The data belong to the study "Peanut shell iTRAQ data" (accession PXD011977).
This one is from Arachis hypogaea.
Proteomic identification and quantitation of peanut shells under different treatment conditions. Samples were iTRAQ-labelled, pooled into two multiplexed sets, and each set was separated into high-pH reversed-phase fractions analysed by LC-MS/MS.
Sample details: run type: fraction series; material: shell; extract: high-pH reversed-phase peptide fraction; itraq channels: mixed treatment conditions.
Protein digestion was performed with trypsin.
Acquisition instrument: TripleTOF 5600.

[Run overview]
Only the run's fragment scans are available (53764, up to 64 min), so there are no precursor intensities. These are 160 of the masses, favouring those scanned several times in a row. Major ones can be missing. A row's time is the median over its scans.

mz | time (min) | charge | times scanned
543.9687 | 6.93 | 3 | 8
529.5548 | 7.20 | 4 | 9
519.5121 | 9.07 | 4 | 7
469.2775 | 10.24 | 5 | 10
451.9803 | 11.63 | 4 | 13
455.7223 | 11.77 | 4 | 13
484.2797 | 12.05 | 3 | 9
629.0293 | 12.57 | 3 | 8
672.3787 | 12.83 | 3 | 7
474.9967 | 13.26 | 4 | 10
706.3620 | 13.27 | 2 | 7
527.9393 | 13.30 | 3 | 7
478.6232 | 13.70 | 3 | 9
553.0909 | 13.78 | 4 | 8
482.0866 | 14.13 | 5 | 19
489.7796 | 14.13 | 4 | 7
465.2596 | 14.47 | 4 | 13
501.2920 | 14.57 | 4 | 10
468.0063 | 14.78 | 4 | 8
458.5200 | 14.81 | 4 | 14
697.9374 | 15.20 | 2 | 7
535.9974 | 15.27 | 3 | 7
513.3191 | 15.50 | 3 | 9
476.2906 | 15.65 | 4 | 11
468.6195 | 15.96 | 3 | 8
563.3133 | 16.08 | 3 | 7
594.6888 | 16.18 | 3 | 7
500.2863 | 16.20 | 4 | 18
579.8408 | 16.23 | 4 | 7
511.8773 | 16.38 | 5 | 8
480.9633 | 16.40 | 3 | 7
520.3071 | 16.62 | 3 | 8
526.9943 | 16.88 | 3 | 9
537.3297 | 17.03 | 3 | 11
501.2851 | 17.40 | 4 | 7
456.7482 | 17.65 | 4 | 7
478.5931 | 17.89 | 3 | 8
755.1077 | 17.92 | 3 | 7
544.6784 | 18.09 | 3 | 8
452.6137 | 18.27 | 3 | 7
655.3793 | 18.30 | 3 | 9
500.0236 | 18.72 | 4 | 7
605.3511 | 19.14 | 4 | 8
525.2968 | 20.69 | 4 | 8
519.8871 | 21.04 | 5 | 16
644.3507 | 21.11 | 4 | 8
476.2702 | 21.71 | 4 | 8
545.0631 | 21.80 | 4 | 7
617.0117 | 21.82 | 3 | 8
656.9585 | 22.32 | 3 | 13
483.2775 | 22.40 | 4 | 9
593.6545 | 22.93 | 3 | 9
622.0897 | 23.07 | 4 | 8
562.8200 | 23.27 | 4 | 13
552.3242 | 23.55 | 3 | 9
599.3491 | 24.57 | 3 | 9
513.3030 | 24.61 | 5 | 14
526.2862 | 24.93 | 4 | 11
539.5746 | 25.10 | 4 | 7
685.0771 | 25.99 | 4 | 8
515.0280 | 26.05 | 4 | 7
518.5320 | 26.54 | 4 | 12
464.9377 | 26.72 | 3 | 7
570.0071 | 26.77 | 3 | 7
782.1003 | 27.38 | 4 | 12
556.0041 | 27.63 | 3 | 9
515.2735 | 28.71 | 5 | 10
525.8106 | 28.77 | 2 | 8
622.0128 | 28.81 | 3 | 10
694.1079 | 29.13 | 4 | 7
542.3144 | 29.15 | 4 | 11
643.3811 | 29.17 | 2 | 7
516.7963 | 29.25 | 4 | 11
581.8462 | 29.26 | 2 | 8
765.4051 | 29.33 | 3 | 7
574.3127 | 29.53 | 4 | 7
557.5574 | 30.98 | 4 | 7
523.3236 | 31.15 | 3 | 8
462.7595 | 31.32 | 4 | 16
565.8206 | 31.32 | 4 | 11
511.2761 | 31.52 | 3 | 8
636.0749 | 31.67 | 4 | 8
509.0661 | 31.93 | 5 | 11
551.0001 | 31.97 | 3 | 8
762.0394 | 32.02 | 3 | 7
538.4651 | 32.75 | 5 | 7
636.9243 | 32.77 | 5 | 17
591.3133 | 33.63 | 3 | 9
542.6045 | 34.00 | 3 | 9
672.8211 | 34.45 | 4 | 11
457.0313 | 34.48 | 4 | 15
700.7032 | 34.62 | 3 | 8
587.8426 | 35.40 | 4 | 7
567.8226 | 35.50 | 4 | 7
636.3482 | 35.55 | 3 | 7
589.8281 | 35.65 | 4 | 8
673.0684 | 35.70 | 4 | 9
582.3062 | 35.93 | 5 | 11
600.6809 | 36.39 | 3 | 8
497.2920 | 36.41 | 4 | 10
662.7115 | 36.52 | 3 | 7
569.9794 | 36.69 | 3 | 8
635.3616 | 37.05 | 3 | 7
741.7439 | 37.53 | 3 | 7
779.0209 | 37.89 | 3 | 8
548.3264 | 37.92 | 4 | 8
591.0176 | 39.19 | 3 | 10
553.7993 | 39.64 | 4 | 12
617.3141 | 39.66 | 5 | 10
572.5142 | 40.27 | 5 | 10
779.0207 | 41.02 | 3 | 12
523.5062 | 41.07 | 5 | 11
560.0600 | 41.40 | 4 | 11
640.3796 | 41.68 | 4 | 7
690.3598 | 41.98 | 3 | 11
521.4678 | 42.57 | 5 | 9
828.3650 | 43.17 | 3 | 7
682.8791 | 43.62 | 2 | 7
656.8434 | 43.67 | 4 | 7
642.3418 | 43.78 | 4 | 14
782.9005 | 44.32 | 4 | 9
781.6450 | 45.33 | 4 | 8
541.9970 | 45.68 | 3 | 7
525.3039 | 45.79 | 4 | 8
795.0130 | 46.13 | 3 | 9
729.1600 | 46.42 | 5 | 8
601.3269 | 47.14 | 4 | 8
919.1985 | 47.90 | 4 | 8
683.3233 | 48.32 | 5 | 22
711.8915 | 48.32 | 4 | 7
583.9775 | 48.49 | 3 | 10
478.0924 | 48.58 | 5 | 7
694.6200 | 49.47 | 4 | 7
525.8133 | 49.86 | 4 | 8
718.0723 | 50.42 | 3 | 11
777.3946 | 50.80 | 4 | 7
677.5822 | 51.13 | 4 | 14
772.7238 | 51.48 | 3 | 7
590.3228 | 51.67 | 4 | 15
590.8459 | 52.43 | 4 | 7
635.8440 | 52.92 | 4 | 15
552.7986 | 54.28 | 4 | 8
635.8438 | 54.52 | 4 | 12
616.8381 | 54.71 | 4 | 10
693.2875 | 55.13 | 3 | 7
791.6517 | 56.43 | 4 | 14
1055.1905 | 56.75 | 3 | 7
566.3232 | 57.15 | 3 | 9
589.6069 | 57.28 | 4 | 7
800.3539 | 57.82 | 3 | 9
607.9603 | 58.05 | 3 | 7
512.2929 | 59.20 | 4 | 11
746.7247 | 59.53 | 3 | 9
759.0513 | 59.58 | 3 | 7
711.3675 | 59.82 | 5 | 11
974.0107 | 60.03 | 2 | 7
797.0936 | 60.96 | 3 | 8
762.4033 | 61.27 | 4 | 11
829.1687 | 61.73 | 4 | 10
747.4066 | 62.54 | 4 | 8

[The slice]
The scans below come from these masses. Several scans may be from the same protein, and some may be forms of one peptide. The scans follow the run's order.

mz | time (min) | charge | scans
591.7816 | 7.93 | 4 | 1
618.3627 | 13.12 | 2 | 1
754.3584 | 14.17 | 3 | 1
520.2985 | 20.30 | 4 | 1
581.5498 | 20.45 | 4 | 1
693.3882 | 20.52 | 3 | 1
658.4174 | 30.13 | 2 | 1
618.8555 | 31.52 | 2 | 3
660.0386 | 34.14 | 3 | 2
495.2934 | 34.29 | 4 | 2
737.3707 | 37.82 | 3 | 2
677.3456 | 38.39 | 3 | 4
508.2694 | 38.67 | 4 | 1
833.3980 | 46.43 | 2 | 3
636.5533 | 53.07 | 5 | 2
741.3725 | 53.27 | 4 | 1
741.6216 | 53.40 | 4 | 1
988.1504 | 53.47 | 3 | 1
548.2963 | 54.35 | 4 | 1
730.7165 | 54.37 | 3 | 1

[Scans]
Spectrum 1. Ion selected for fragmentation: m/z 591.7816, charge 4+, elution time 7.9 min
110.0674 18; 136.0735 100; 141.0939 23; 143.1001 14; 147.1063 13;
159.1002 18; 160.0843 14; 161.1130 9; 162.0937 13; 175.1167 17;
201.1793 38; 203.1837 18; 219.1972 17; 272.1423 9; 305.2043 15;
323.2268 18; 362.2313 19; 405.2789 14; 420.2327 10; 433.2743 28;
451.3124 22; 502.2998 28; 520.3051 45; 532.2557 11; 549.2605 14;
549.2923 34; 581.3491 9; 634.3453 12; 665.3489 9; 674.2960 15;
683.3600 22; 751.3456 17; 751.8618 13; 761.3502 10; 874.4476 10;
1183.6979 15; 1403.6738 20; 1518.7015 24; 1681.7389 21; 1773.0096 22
Interpreted peaks: 175.1167 = y1 +R, 1403.6738 = y12, 362.2313 = b1 +[+304.2054]-G, 433.2743 = b2 +A, 520.3051 = b3 +S, 683.3600 = b4 +Y, 532.2557 = y4-NH3, 502.2998 = b3-H2O, 665.3489 = b4-H2O, 405.2789 = a2, 136.0735 = Y immonium
Possible sequences:
#1 [+304.2054]-GASYYNC[+57.0215]RPGAQANPYNR at M+1 (0.40)
#2 [+304.2054]-GASYYN[+0.9840]C[+57.0215]RPGAQANPYNR (0.30)
#3 [+304.2054]-GASYYNC[+57.0215]RPGAQAN[+0.9840]PYNR (0.05)

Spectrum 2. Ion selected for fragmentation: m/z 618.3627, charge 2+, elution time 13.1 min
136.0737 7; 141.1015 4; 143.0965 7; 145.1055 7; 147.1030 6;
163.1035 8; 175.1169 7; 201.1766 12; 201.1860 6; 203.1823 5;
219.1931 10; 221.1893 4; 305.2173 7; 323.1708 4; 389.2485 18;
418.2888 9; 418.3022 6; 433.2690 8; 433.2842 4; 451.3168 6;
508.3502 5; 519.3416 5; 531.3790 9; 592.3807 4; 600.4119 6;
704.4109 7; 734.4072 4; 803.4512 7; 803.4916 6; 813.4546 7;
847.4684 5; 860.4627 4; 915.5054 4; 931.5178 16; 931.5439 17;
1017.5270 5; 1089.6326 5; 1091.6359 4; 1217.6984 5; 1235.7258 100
Interpreted peaks: 175.1169 = y1 +R, 389.2485 = y3 +LT, 803.4512 = y7, 433.2690 = b1 +[+304.2054]-Q, 847.4684 = b5
Possible sequences:
#1 [+304.2054]-QVVTDLTR (0.90)

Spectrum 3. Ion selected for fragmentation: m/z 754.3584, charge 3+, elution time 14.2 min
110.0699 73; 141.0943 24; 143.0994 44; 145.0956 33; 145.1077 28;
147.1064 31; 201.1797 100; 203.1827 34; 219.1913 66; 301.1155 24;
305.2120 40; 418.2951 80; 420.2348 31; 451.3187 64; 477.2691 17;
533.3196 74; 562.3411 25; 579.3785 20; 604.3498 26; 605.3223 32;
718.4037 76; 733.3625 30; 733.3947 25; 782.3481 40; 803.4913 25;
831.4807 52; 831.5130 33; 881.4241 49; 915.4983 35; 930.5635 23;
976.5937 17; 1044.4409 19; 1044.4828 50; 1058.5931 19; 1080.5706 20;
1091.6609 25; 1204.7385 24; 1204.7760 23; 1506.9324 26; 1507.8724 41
Interpreted peaks: 782.3481 = y7, 881.4241 = y8 +V, 1044.4828 = y9 +Y, 420.2348 = b1 +[+304.2054]-D, 477.2691 = b2 +G, 605.3223 = b3 +Q, 733.3947 = b4 +Q, 1080.5706 = b7 +VTF, 915.4983 = b6-H2O, 110.0699 = H immonium
Possible sequences:
#1 [+304.2054]-DGQQVTFHYVGYNESGR (0.90)

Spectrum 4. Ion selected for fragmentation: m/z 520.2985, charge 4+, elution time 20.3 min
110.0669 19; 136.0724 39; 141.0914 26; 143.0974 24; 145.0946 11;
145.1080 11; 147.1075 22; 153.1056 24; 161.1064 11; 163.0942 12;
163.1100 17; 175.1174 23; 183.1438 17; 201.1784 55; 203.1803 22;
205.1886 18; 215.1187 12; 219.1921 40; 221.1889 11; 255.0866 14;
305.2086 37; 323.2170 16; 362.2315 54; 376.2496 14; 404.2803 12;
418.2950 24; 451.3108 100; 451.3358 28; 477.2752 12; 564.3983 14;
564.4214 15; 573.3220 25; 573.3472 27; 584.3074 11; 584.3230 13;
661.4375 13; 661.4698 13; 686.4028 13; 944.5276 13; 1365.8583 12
Interpreted peaks: 451.3108 = y1 +K[+304.2054], 564.3983 = y2 +L, 661.4375 = y3 +P, 362.2315 = b1 +[+304.2054]-G, 573.3220 = b3 +PN, 686.4028 = b4 +L, 944.5276 = b7 +SGN, 305.2086 = cleaved tag
Possible sequences:
#1 [+304.2054]-GPNLSGNISGTDPLK[+304.2054] (0.90)

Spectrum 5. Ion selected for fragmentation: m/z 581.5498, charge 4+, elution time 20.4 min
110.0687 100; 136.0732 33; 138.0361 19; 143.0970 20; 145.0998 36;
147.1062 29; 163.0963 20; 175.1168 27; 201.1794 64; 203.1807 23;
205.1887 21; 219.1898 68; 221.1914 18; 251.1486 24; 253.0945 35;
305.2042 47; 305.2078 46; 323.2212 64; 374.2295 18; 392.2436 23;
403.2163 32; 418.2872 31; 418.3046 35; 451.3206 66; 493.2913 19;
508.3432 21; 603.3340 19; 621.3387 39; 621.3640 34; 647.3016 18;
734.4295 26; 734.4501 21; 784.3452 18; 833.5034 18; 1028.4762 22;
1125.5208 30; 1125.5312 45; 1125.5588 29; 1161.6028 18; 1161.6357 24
Interpreted peaks: 175.1168 = y1 +R, 403.2163 = y3 +MP, 784.3452 = y6 +HED, 1028.4762 = y8 +PF, 1125.5208 = y9 +P, 392.2436 = b1 +[+304.2054]-S, 493.2913 = b2 +T, 621.3387 = b3 +Q, 734.4295 = b4 +L, 833.5034 = b5 +V, 603.3340 = b3-H2O, 110.0687 = H immonium
Possible sequences:
#1 [+304.2054]-STQLVIHDPPFHEDMPR (0.99)

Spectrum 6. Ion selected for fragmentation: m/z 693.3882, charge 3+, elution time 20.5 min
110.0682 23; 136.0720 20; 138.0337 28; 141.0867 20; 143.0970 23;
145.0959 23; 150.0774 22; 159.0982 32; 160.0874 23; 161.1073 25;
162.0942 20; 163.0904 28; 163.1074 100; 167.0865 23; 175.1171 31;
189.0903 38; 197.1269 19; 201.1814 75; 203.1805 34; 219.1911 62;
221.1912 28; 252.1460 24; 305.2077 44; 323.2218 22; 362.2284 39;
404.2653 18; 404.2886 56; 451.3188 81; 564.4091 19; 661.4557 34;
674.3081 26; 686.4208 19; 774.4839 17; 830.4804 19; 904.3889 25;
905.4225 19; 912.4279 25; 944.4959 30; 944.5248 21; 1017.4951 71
The same neutral mass as scan 4, in a different charge state and at about the same time. The peaks in common include scan 4's b1, y1 and y2.
Interpreted peaks: 451.3188 = y1 +K[+304.2054], 564.4091 = y2 +L, 661.4557 = y3 +P, 362.2284 = b1 +[+304.2054]-G, 686.4208 = b4 +PNL, 830.4804 = b6 +SG, 944.4959 = b7 +N
Possible sequences:
#1 [+304.2054]-GPNLSGNISGTDPLK[+304.2054] (0.99)

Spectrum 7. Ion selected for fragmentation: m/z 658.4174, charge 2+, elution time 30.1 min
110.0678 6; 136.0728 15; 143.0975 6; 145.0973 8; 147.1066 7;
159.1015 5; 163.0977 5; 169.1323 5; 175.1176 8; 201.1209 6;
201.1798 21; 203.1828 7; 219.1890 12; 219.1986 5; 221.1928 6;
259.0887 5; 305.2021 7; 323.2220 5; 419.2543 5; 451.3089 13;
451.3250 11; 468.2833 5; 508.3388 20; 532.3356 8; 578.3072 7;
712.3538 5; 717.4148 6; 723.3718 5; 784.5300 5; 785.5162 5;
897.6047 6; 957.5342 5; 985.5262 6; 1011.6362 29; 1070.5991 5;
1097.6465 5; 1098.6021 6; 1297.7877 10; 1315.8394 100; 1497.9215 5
Interpreted peaks: 175.1176 = y1 +R, 419.2543 = b1 +[+304.2054]-N, 532.3356 = b2 +I, 717.4148 = b4 +AN
Possible sequences:
#1 [+304.2054]-NIANVVLLR (0.90)

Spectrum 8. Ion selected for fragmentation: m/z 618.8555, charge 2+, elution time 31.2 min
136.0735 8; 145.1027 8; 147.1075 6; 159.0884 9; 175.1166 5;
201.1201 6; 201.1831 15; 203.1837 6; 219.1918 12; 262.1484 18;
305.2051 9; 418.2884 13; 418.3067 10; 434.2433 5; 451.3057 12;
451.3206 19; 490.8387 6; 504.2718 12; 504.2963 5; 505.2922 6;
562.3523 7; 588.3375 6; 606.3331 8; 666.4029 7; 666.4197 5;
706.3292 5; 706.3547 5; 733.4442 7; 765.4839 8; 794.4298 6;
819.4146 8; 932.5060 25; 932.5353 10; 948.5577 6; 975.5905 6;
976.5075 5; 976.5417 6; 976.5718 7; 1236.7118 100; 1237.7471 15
Interpreted peaks: 175.1166 = y1 +R, 262.1484 = y2 +S, 504.2718 = y4 +LE, 706.3292 = y6 +SD, 819.4146 = y7 +L, 418.2884 = b1 +[+304.2054]-L, 733.4442 = b4 +LSD
Possible sequences:
#1 [+304.2054]-LLSDLESR (0.98)

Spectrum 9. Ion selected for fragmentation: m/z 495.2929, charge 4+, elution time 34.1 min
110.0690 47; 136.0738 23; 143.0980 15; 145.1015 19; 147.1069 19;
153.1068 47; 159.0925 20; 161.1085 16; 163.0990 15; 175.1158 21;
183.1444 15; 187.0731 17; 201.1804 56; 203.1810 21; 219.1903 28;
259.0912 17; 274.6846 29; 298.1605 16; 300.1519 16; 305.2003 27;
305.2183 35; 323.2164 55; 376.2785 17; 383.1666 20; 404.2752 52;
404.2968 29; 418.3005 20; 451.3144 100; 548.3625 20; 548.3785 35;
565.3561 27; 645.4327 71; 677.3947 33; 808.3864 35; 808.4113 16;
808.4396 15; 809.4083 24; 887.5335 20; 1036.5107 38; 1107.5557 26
Interpreted peaks: 451.3144 = y1 +K[+304.2054], 548.3785 = y2 +P, 274.6846 = y2 2+, 645.4327 = y3 +P, 323.2164 = y3 2+, 404.2752 = b1 +[+304.2054]-V, 808.4113 = b5, 1036.5107 = b7 +LD, 1107.5557 = b8 +A
Possible sequences:
#1 [+304.2054]-VSDSDLDALLPPK[+304.2054] (0.99)

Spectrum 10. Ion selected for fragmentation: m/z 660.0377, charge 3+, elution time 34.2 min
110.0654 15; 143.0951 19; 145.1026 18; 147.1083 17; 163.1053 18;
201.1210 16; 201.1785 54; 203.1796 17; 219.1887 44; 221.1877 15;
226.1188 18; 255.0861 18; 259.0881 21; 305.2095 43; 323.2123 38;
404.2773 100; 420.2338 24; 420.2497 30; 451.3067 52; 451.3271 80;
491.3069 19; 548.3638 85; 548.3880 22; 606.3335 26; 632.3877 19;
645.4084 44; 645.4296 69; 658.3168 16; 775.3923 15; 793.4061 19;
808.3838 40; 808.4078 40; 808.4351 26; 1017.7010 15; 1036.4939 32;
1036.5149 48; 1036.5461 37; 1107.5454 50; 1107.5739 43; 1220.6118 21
Same neutral mass as scan 9, at another charge and at about the same time. Shared peaks include scan 9's b1, b5, b7, b8, y3 and y3 2+.
Interpreted peaks: 451.3271 = y1 +K[+304.2054], 548.3638 = y2 +P, 645.4296 = y3 +P, 323.2123 = y3 2+, 404.2773 = b1 +[+304.2054]-V, 491.3069 = b2 +S, 606.3335 = b3 +D, 808.4078 = b5 +SD, 1036.5149 = b7 +LD, 1107.5454 = b8 +A, 1220.6118 = b9 +L, 305.2095 = cleaved tag
Possible sequences:
#1 [+304.2054]-VSDSDLDALLPPK[+304.2054] (0.99)

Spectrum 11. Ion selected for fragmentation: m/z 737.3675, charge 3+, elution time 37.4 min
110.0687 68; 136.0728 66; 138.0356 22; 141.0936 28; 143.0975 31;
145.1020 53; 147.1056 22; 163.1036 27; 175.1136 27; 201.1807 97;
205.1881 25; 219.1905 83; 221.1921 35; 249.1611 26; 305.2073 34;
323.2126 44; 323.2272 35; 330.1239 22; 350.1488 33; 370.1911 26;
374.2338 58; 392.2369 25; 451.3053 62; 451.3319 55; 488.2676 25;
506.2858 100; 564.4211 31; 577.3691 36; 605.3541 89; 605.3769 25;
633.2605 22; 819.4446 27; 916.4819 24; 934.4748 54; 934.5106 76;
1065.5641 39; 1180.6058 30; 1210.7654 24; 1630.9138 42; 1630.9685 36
Interpreted peaks: none
Possible sequences: no peptide assigned

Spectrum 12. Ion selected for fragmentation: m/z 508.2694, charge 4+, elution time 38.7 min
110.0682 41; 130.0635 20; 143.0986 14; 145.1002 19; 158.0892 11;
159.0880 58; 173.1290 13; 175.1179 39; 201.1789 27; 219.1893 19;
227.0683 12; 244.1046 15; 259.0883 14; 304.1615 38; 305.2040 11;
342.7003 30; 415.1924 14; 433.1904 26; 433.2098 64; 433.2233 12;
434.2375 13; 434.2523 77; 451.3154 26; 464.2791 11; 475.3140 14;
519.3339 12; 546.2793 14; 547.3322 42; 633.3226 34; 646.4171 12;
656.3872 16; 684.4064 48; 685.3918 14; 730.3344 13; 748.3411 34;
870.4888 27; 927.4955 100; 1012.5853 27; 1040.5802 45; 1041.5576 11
Interpreted peaks: 175.1179 = y1 +R, 304.1615 = y2 +E, 433.2098 = y3 +E, 546.2793 = y4 +L, 633.3226 = y5 +S, 748.3411 = y6 +D, 434.2523 = b1 +[+304.2054]-E, 547.3322 = b2 +I, 684.4064 = b3 +H, 342.7003 = b3 2+, 870.4888 = b4 +W, 927.4955 = b5 +G, 1040.5802 = b6 +L, 415.1924 = y3-H2O, 730.3344 = y6-H2O, 1012.5853 = a6
Possible sequences:
#1 [+304.2054]-EIHWGLLEDSLEER (0.99)

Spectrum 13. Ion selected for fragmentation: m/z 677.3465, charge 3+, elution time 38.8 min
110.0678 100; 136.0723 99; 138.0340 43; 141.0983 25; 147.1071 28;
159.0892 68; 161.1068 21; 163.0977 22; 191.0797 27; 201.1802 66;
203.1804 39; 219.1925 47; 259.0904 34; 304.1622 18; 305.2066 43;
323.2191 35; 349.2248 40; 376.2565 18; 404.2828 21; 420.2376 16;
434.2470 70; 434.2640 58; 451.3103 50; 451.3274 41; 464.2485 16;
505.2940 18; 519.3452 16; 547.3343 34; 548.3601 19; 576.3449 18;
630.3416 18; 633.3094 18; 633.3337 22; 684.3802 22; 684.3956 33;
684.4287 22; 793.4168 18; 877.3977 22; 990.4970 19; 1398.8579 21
The same neutral mass as scan 12, in a different charge state and at about the same time. The peaks in common include scan 12's b1, b2, b3, y2 and y5.
Interpreted peaks: 304.1622 = y2 +ER, 633.3094 = y5 +SLE, 877.3977 = y7 +ED, 434.2470 = b1 +[+304.2054]-E, 547.3343 = b2 +I, 684.3956 = b3 +H, 464.2485 = b5 2+ +WG, 519.3452 = a2, 110.0678 = H immonium, 159.0892 = W immonium
Possible sequences:
#1 [+304.2054]-EIHWGLLEDSLEER (0.98)

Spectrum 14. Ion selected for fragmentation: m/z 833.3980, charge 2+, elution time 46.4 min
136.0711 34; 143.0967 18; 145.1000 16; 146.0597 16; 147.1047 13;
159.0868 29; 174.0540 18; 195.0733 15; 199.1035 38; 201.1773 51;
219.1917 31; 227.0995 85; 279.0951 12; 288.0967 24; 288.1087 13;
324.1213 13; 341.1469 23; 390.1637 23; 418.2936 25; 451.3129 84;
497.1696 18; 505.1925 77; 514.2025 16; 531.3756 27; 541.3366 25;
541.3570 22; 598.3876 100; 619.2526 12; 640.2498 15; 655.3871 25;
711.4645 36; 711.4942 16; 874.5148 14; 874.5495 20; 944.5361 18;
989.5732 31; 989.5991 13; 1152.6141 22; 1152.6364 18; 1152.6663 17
Interpreted peaks: 451.3129 = y1 +K[+304.2054], 598.3876 = y2 +F, 711.4645 = y3 +L, 874.5495 = y4 +Y, 989.5732 = y5 +D, 1152.6141 = y6 +Y, 288.0967 = b2 +[+42.0106]-MN, 514.2025 = b4 +PE, 497.1696 = b4-NH3, 341.1469 = internal NPE, 390.1637 = internal PEY, 505.1925 = internal PEYD
Possible sequences:
#1 [+42.0106]-MNPEYDYLFK[+304.2054] (0.99)

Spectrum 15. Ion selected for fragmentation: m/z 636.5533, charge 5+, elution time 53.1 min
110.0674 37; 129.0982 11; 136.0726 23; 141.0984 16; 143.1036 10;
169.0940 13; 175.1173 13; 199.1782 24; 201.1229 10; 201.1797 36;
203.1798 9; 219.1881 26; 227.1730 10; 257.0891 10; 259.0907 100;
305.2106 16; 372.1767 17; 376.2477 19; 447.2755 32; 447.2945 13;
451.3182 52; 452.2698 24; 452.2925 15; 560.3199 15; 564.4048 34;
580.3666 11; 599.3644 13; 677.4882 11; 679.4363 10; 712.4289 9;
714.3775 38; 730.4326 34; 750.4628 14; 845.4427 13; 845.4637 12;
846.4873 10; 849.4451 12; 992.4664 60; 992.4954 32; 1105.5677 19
Interpreted peaks: 451.3182 = y1 +K[+304.2054], 580.3666 = y2 +E, 679.4363 = y3 +V, 750.4628 = y4 +A, 714.3775 = b3 +[+304.2054]-FFD, 992.4664 = b5 +YD, 1105.5677 = b6 +L, 305.2106 = cleaved tag
Possible sequences:
#1 [+304.2054]-FFDYDLLIIGAGVGGHGAALHAVEK[+304.2054] (0.90)

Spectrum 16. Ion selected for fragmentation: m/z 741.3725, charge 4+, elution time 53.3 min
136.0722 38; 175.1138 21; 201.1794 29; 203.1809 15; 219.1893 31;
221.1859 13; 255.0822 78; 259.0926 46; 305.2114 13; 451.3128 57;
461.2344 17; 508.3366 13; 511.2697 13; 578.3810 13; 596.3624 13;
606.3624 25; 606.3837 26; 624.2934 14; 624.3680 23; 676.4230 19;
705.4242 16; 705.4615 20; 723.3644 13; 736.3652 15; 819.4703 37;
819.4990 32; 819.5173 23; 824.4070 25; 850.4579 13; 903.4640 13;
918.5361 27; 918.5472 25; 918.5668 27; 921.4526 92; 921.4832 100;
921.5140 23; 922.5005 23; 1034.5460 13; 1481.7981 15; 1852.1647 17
Interpreted peaks: 624.2934 = y5, 723.3644 = y6 +V, 824.4070 = y7 +T, 921.4526 = y8 +P, 461.2344 = y8 2+, 1034.5460 = y9 +I, 606.3837 = b3 +[+304.2054]-TSL, 819.4990 = b5 +VN, 918.5472 = b6 +V, 903.4640 = y8-H2O, 578.3810 = a3, 305.2114 = cleaved tag
Possible sequences:
#1 [+304.2054]-TSLVNVVATGGYSEDMIPTVGFNMR (0.90)

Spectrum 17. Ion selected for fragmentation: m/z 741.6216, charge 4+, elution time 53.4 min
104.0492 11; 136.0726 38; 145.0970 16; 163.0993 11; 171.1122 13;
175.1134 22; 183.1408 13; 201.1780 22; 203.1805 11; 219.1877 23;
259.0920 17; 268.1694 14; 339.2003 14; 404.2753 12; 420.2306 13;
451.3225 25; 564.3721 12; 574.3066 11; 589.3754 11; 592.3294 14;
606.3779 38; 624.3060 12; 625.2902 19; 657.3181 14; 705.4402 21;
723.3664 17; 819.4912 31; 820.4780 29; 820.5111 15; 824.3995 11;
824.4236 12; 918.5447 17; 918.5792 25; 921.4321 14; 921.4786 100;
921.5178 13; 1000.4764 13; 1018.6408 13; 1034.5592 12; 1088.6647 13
Interpreted peaks: 723.3664 = y6, 824.3995 = y7 +T, 921.4786 = y8 +P, 1034.5592 = y9 +I, 606.3779 = b3 +[+304.2054]-TSL, 705.4402 = b4 +V, 819.4912 = b5 +N, 918.5447 = b6 +V, 1088.6647 = b8 +VA
Possible sequences:
#1 [+304.2054]-TSLVNVVATGGYSEDMIPTVGFNMR at M+1 (0.90)

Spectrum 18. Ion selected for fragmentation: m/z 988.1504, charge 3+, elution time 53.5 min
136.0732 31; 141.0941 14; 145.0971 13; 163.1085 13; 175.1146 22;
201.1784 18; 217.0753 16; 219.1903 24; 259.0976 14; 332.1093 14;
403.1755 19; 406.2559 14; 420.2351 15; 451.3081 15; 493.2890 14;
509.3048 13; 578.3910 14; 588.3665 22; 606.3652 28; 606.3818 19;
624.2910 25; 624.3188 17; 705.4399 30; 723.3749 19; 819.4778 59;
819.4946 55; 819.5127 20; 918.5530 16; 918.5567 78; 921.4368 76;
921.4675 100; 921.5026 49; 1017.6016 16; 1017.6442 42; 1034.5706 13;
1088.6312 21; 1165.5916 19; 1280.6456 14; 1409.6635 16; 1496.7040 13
The same neutral mass as scan 16, at another charge and at about the same time. Shared peaks include that scan's b3, b5, b6, y5, y6 and y8.
Interpreted peaks: 624.2910 = y5, 723.3749 = y6 +V, 921.4675 = y8 +PT, 1034.5706 = y9 +I, 1165.5916 = y10 +M, 1280.6456 = y11 +D, 1409.6635 = y12 +E, 1496.7040 = y13 +S, 406.2559 = b1 +[+304.2054]-T, 493.2890 = b2 +S, 606.3818 = b3 +L, 705.4399 = b4 +V, 819.4946 = b5 +N, 918.5567 = b6 +V, 1017.6442 = b7 +V, 403.1755 = y3-NH3, 588.3665 = b3-H2O, 578.3910 = a3, 332.1093 = internal SED, 136.0732 = Y immonium
Possible sequences:
#1 [+304.2054]-TSLVNVVATGGYSEDMIPTVGFNMR (0.99)

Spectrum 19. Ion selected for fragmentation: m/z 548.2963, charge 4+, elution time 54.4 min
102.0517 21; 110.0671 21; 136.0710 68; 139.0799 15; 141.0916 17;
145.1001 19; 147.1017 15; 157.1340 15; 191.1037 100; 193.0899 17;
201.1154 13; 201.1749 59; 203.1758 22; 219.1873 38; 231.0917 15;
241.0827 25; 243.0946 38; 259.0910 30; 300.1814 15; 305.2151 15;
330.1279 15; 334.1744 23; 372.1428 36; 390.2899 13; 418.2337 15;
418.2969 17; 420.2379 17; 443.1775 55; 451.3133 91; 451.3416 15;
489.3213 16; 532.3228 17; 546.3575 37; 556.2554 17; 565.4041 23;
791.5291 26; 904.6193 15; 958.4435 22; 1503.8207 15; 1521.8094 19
Interpreted peaks: 451.3133 = y1 +K[+304.2054], 1521.8094 = y10, 243.0946 = b2 +[+42.0106]-AE, 372.1428 = b3 +E, 443.1775 = b4 +A, 556.2554 = b5 +I, 330.1279 = internal EEA, 334.1744 = internal LGY
Possible sequences:
#1 [+42.0106]-AEEAILGYLQHTEEIK[+304.2054] (0.90)

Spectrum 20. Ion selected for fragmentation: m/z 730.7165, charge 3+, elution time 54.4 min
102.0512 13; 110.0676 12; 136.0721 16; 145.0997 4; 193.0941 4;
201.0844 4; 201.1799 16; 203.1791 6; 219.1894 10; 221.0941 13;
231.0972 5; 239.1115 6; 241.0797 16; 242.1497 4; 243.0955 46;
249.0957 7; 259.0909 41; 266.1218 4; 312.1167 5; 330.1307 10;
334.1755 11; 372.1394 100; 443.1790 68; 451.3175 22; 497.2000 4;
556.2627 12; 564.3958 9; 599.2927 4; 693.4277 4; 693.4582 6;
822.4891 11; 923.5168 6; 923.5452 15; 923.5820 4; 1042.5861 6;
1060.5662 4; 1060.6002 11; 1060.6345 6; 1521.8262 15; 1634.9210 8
Same neutral mass as scan 19, in a different charge state and at about the same time. The peaks in common include that scan's b2, b3, b4, b5, y1 and y10.
Interpreted peaks: 451.3175 = y1 +K[+304.2054], 564.3958 = y2 +I, 693.4582 = y3 +E, 822.4891 = y4 +E, 923.5452 = y5 +T, 1060.6002 = y6 +H, 1521.8262 = y10, 1634.9210 = y11 +L, 243.0955 = b2 +[+42.0106]-AE, 372.1394 = b3 +E, 443.1790 = b4 +A, 556.2627 = b5 +I, 1042.5861 = y6-H2O, 221.0941 = internal GY, 231.0972 = internal TE, 242.1497 = internal LQ, 259.0909 = internal EE, 330.1307 = internal EEA, 334.1755 = internal LGY, 497.2000 = internal HTEE
Possible sequences:
#1 [+42.0106]-AEEAILGYLQHTEEIK[+304.2054] (0.99)

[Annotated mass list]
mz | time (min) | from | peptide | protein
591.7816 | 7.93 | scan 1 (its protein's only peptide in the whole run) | [+304.2054]-GASYYNC[+57.0215]RPGAQANPYNR at M+1 (only a guess) | Rapid alkalinization factor (A0A445CNG2), if the peptide is right (rests on one peptide)
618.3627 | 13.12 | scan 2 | [+304.2054]-QVVTDLTR | PheRS DNA binding domain-containing protein (A0A445A8P6)
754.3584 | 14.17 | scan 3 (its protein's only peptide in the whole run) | [+304.2054]-DGQQVTFHYVGYNESGR | peptidylprolyl isomerase (A0A445AD11) (rests on one peptide)
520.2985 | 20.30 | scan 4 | [+304.2054]-GPNLSGNISGTDPLK[+304.2054] | Metalloenzyme domain-containing protein (A0A445DAV0)
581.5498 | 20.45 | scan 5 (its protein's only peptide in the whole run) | [+304.2054]-STQLVIHDPPFHEDMPR | PRISE-like Rossmann-fold domain-containing protein (A0A445ELW9) (rests on one peptide)
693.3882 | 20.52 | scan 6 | [+304.2054]-GPNLSGNISGTDPLK[+304.2054] | Metalloenzyme domain-containing protein (A0A445DAV0)
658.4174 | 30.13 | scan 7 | [+304.2054]-NIANVVLLR | Metalloenzyme domain-containing protein (A0A445DAV0)
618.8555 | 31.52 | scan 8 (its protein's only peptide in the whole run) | [+304.2054]-LLSDLESR | UPF0603 protein (A0A444XLM2) (rests on one peptide)
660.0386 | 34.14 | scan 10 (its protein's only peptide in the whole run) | [+304.2054]-VSDSDLDALLPPK[+304.2054] | SUI1 domain-containing protein (A0A445C052) (rests on one peptide)
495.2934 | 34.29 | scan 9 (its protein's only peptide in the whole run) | [+304.2054]-VSDSDLDALLPPK[+304.2054] | SUI1 domain-containing protein (A0A445C052) (rests on one peptide)
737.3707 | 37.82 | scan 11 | unlabelled | -
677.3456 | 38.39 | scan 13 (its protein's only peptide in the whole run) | [+304.2054]-EIHWGLLEDSLEER | TFIID subunit TAF5 NTD2 domain-containing protein (A0A444X5Y7) (rests on one peptide)
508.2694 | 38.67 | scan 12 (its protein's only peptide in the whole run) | [+304.2054]-EIHWGLLEDSLEER | TFIID subunit TAF5 NTD2 domain-containing protein (A0A444X5Y7) (rests on one peptide)
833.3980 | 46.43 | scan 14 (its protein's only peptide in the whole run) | [+42.0106]-MNPEYDYLFK[+304.2054] | Ras-related protein (A0A445BNK4) (rests on one peptide)
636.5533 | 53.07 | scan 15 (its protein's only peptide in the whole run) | [+304.2054]-FFDYDLLIIGAGVGGHGAALHAVEK[+304.2054] | a variant or close relative of dihydrolipoyl dehydrogenase (A0A445AWI7) (rests on one peptide)
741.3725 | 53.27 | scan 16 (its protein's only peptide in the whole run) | [+304.2054]-TSLVNVVATGGYSEDMIPTVGFNMR | ADP-ribosylation factor-like protein (A0A444WUB1) (rests on one peptide)
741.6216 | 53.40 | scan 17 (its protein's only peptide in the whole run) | [+304.2054]-TSLVNVVATGGYSEDMIPTVGFNMR at M+1 | ADP-ribosylation factor-like protein (A0A444WUB1) (rests on one peptide)
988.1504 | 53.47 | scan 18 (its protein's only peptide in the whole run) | [+304.2054]-TSLVNVVATGGYSEDMIPTVGFNMR | ADP-ribosylation factor-like protein (A0A444WUB1) (rests on one peptide)
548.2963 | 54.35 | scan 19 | [+42.0106]-AEEAILGYLQHTEEIK[+304.2054] | a variant or close relative of PheRS DNA binding domain-containing protein (A0A445A8P6)
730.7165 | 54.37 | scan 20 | [+42.0106]-AEEAILGYLQHTEEIK[+304.2054] | a variant or close relative of PheRS DNA binding domain-containing protein (A0A445A8P6)

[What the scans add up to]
- Scans 2, 19 and 20: 2 peptides of PheRS DNA binding domain-containing protein (Ahy_B03g068108, A0A445A8P6) or of its close relatives.
- Scans 4, 6 and 7: 2 peptides of Metalloenzyme domain-containing protein (Ahy_A04g017392, A0A445DAV0). These scans cover residues 165-179 and 229-237 of its 522 residues.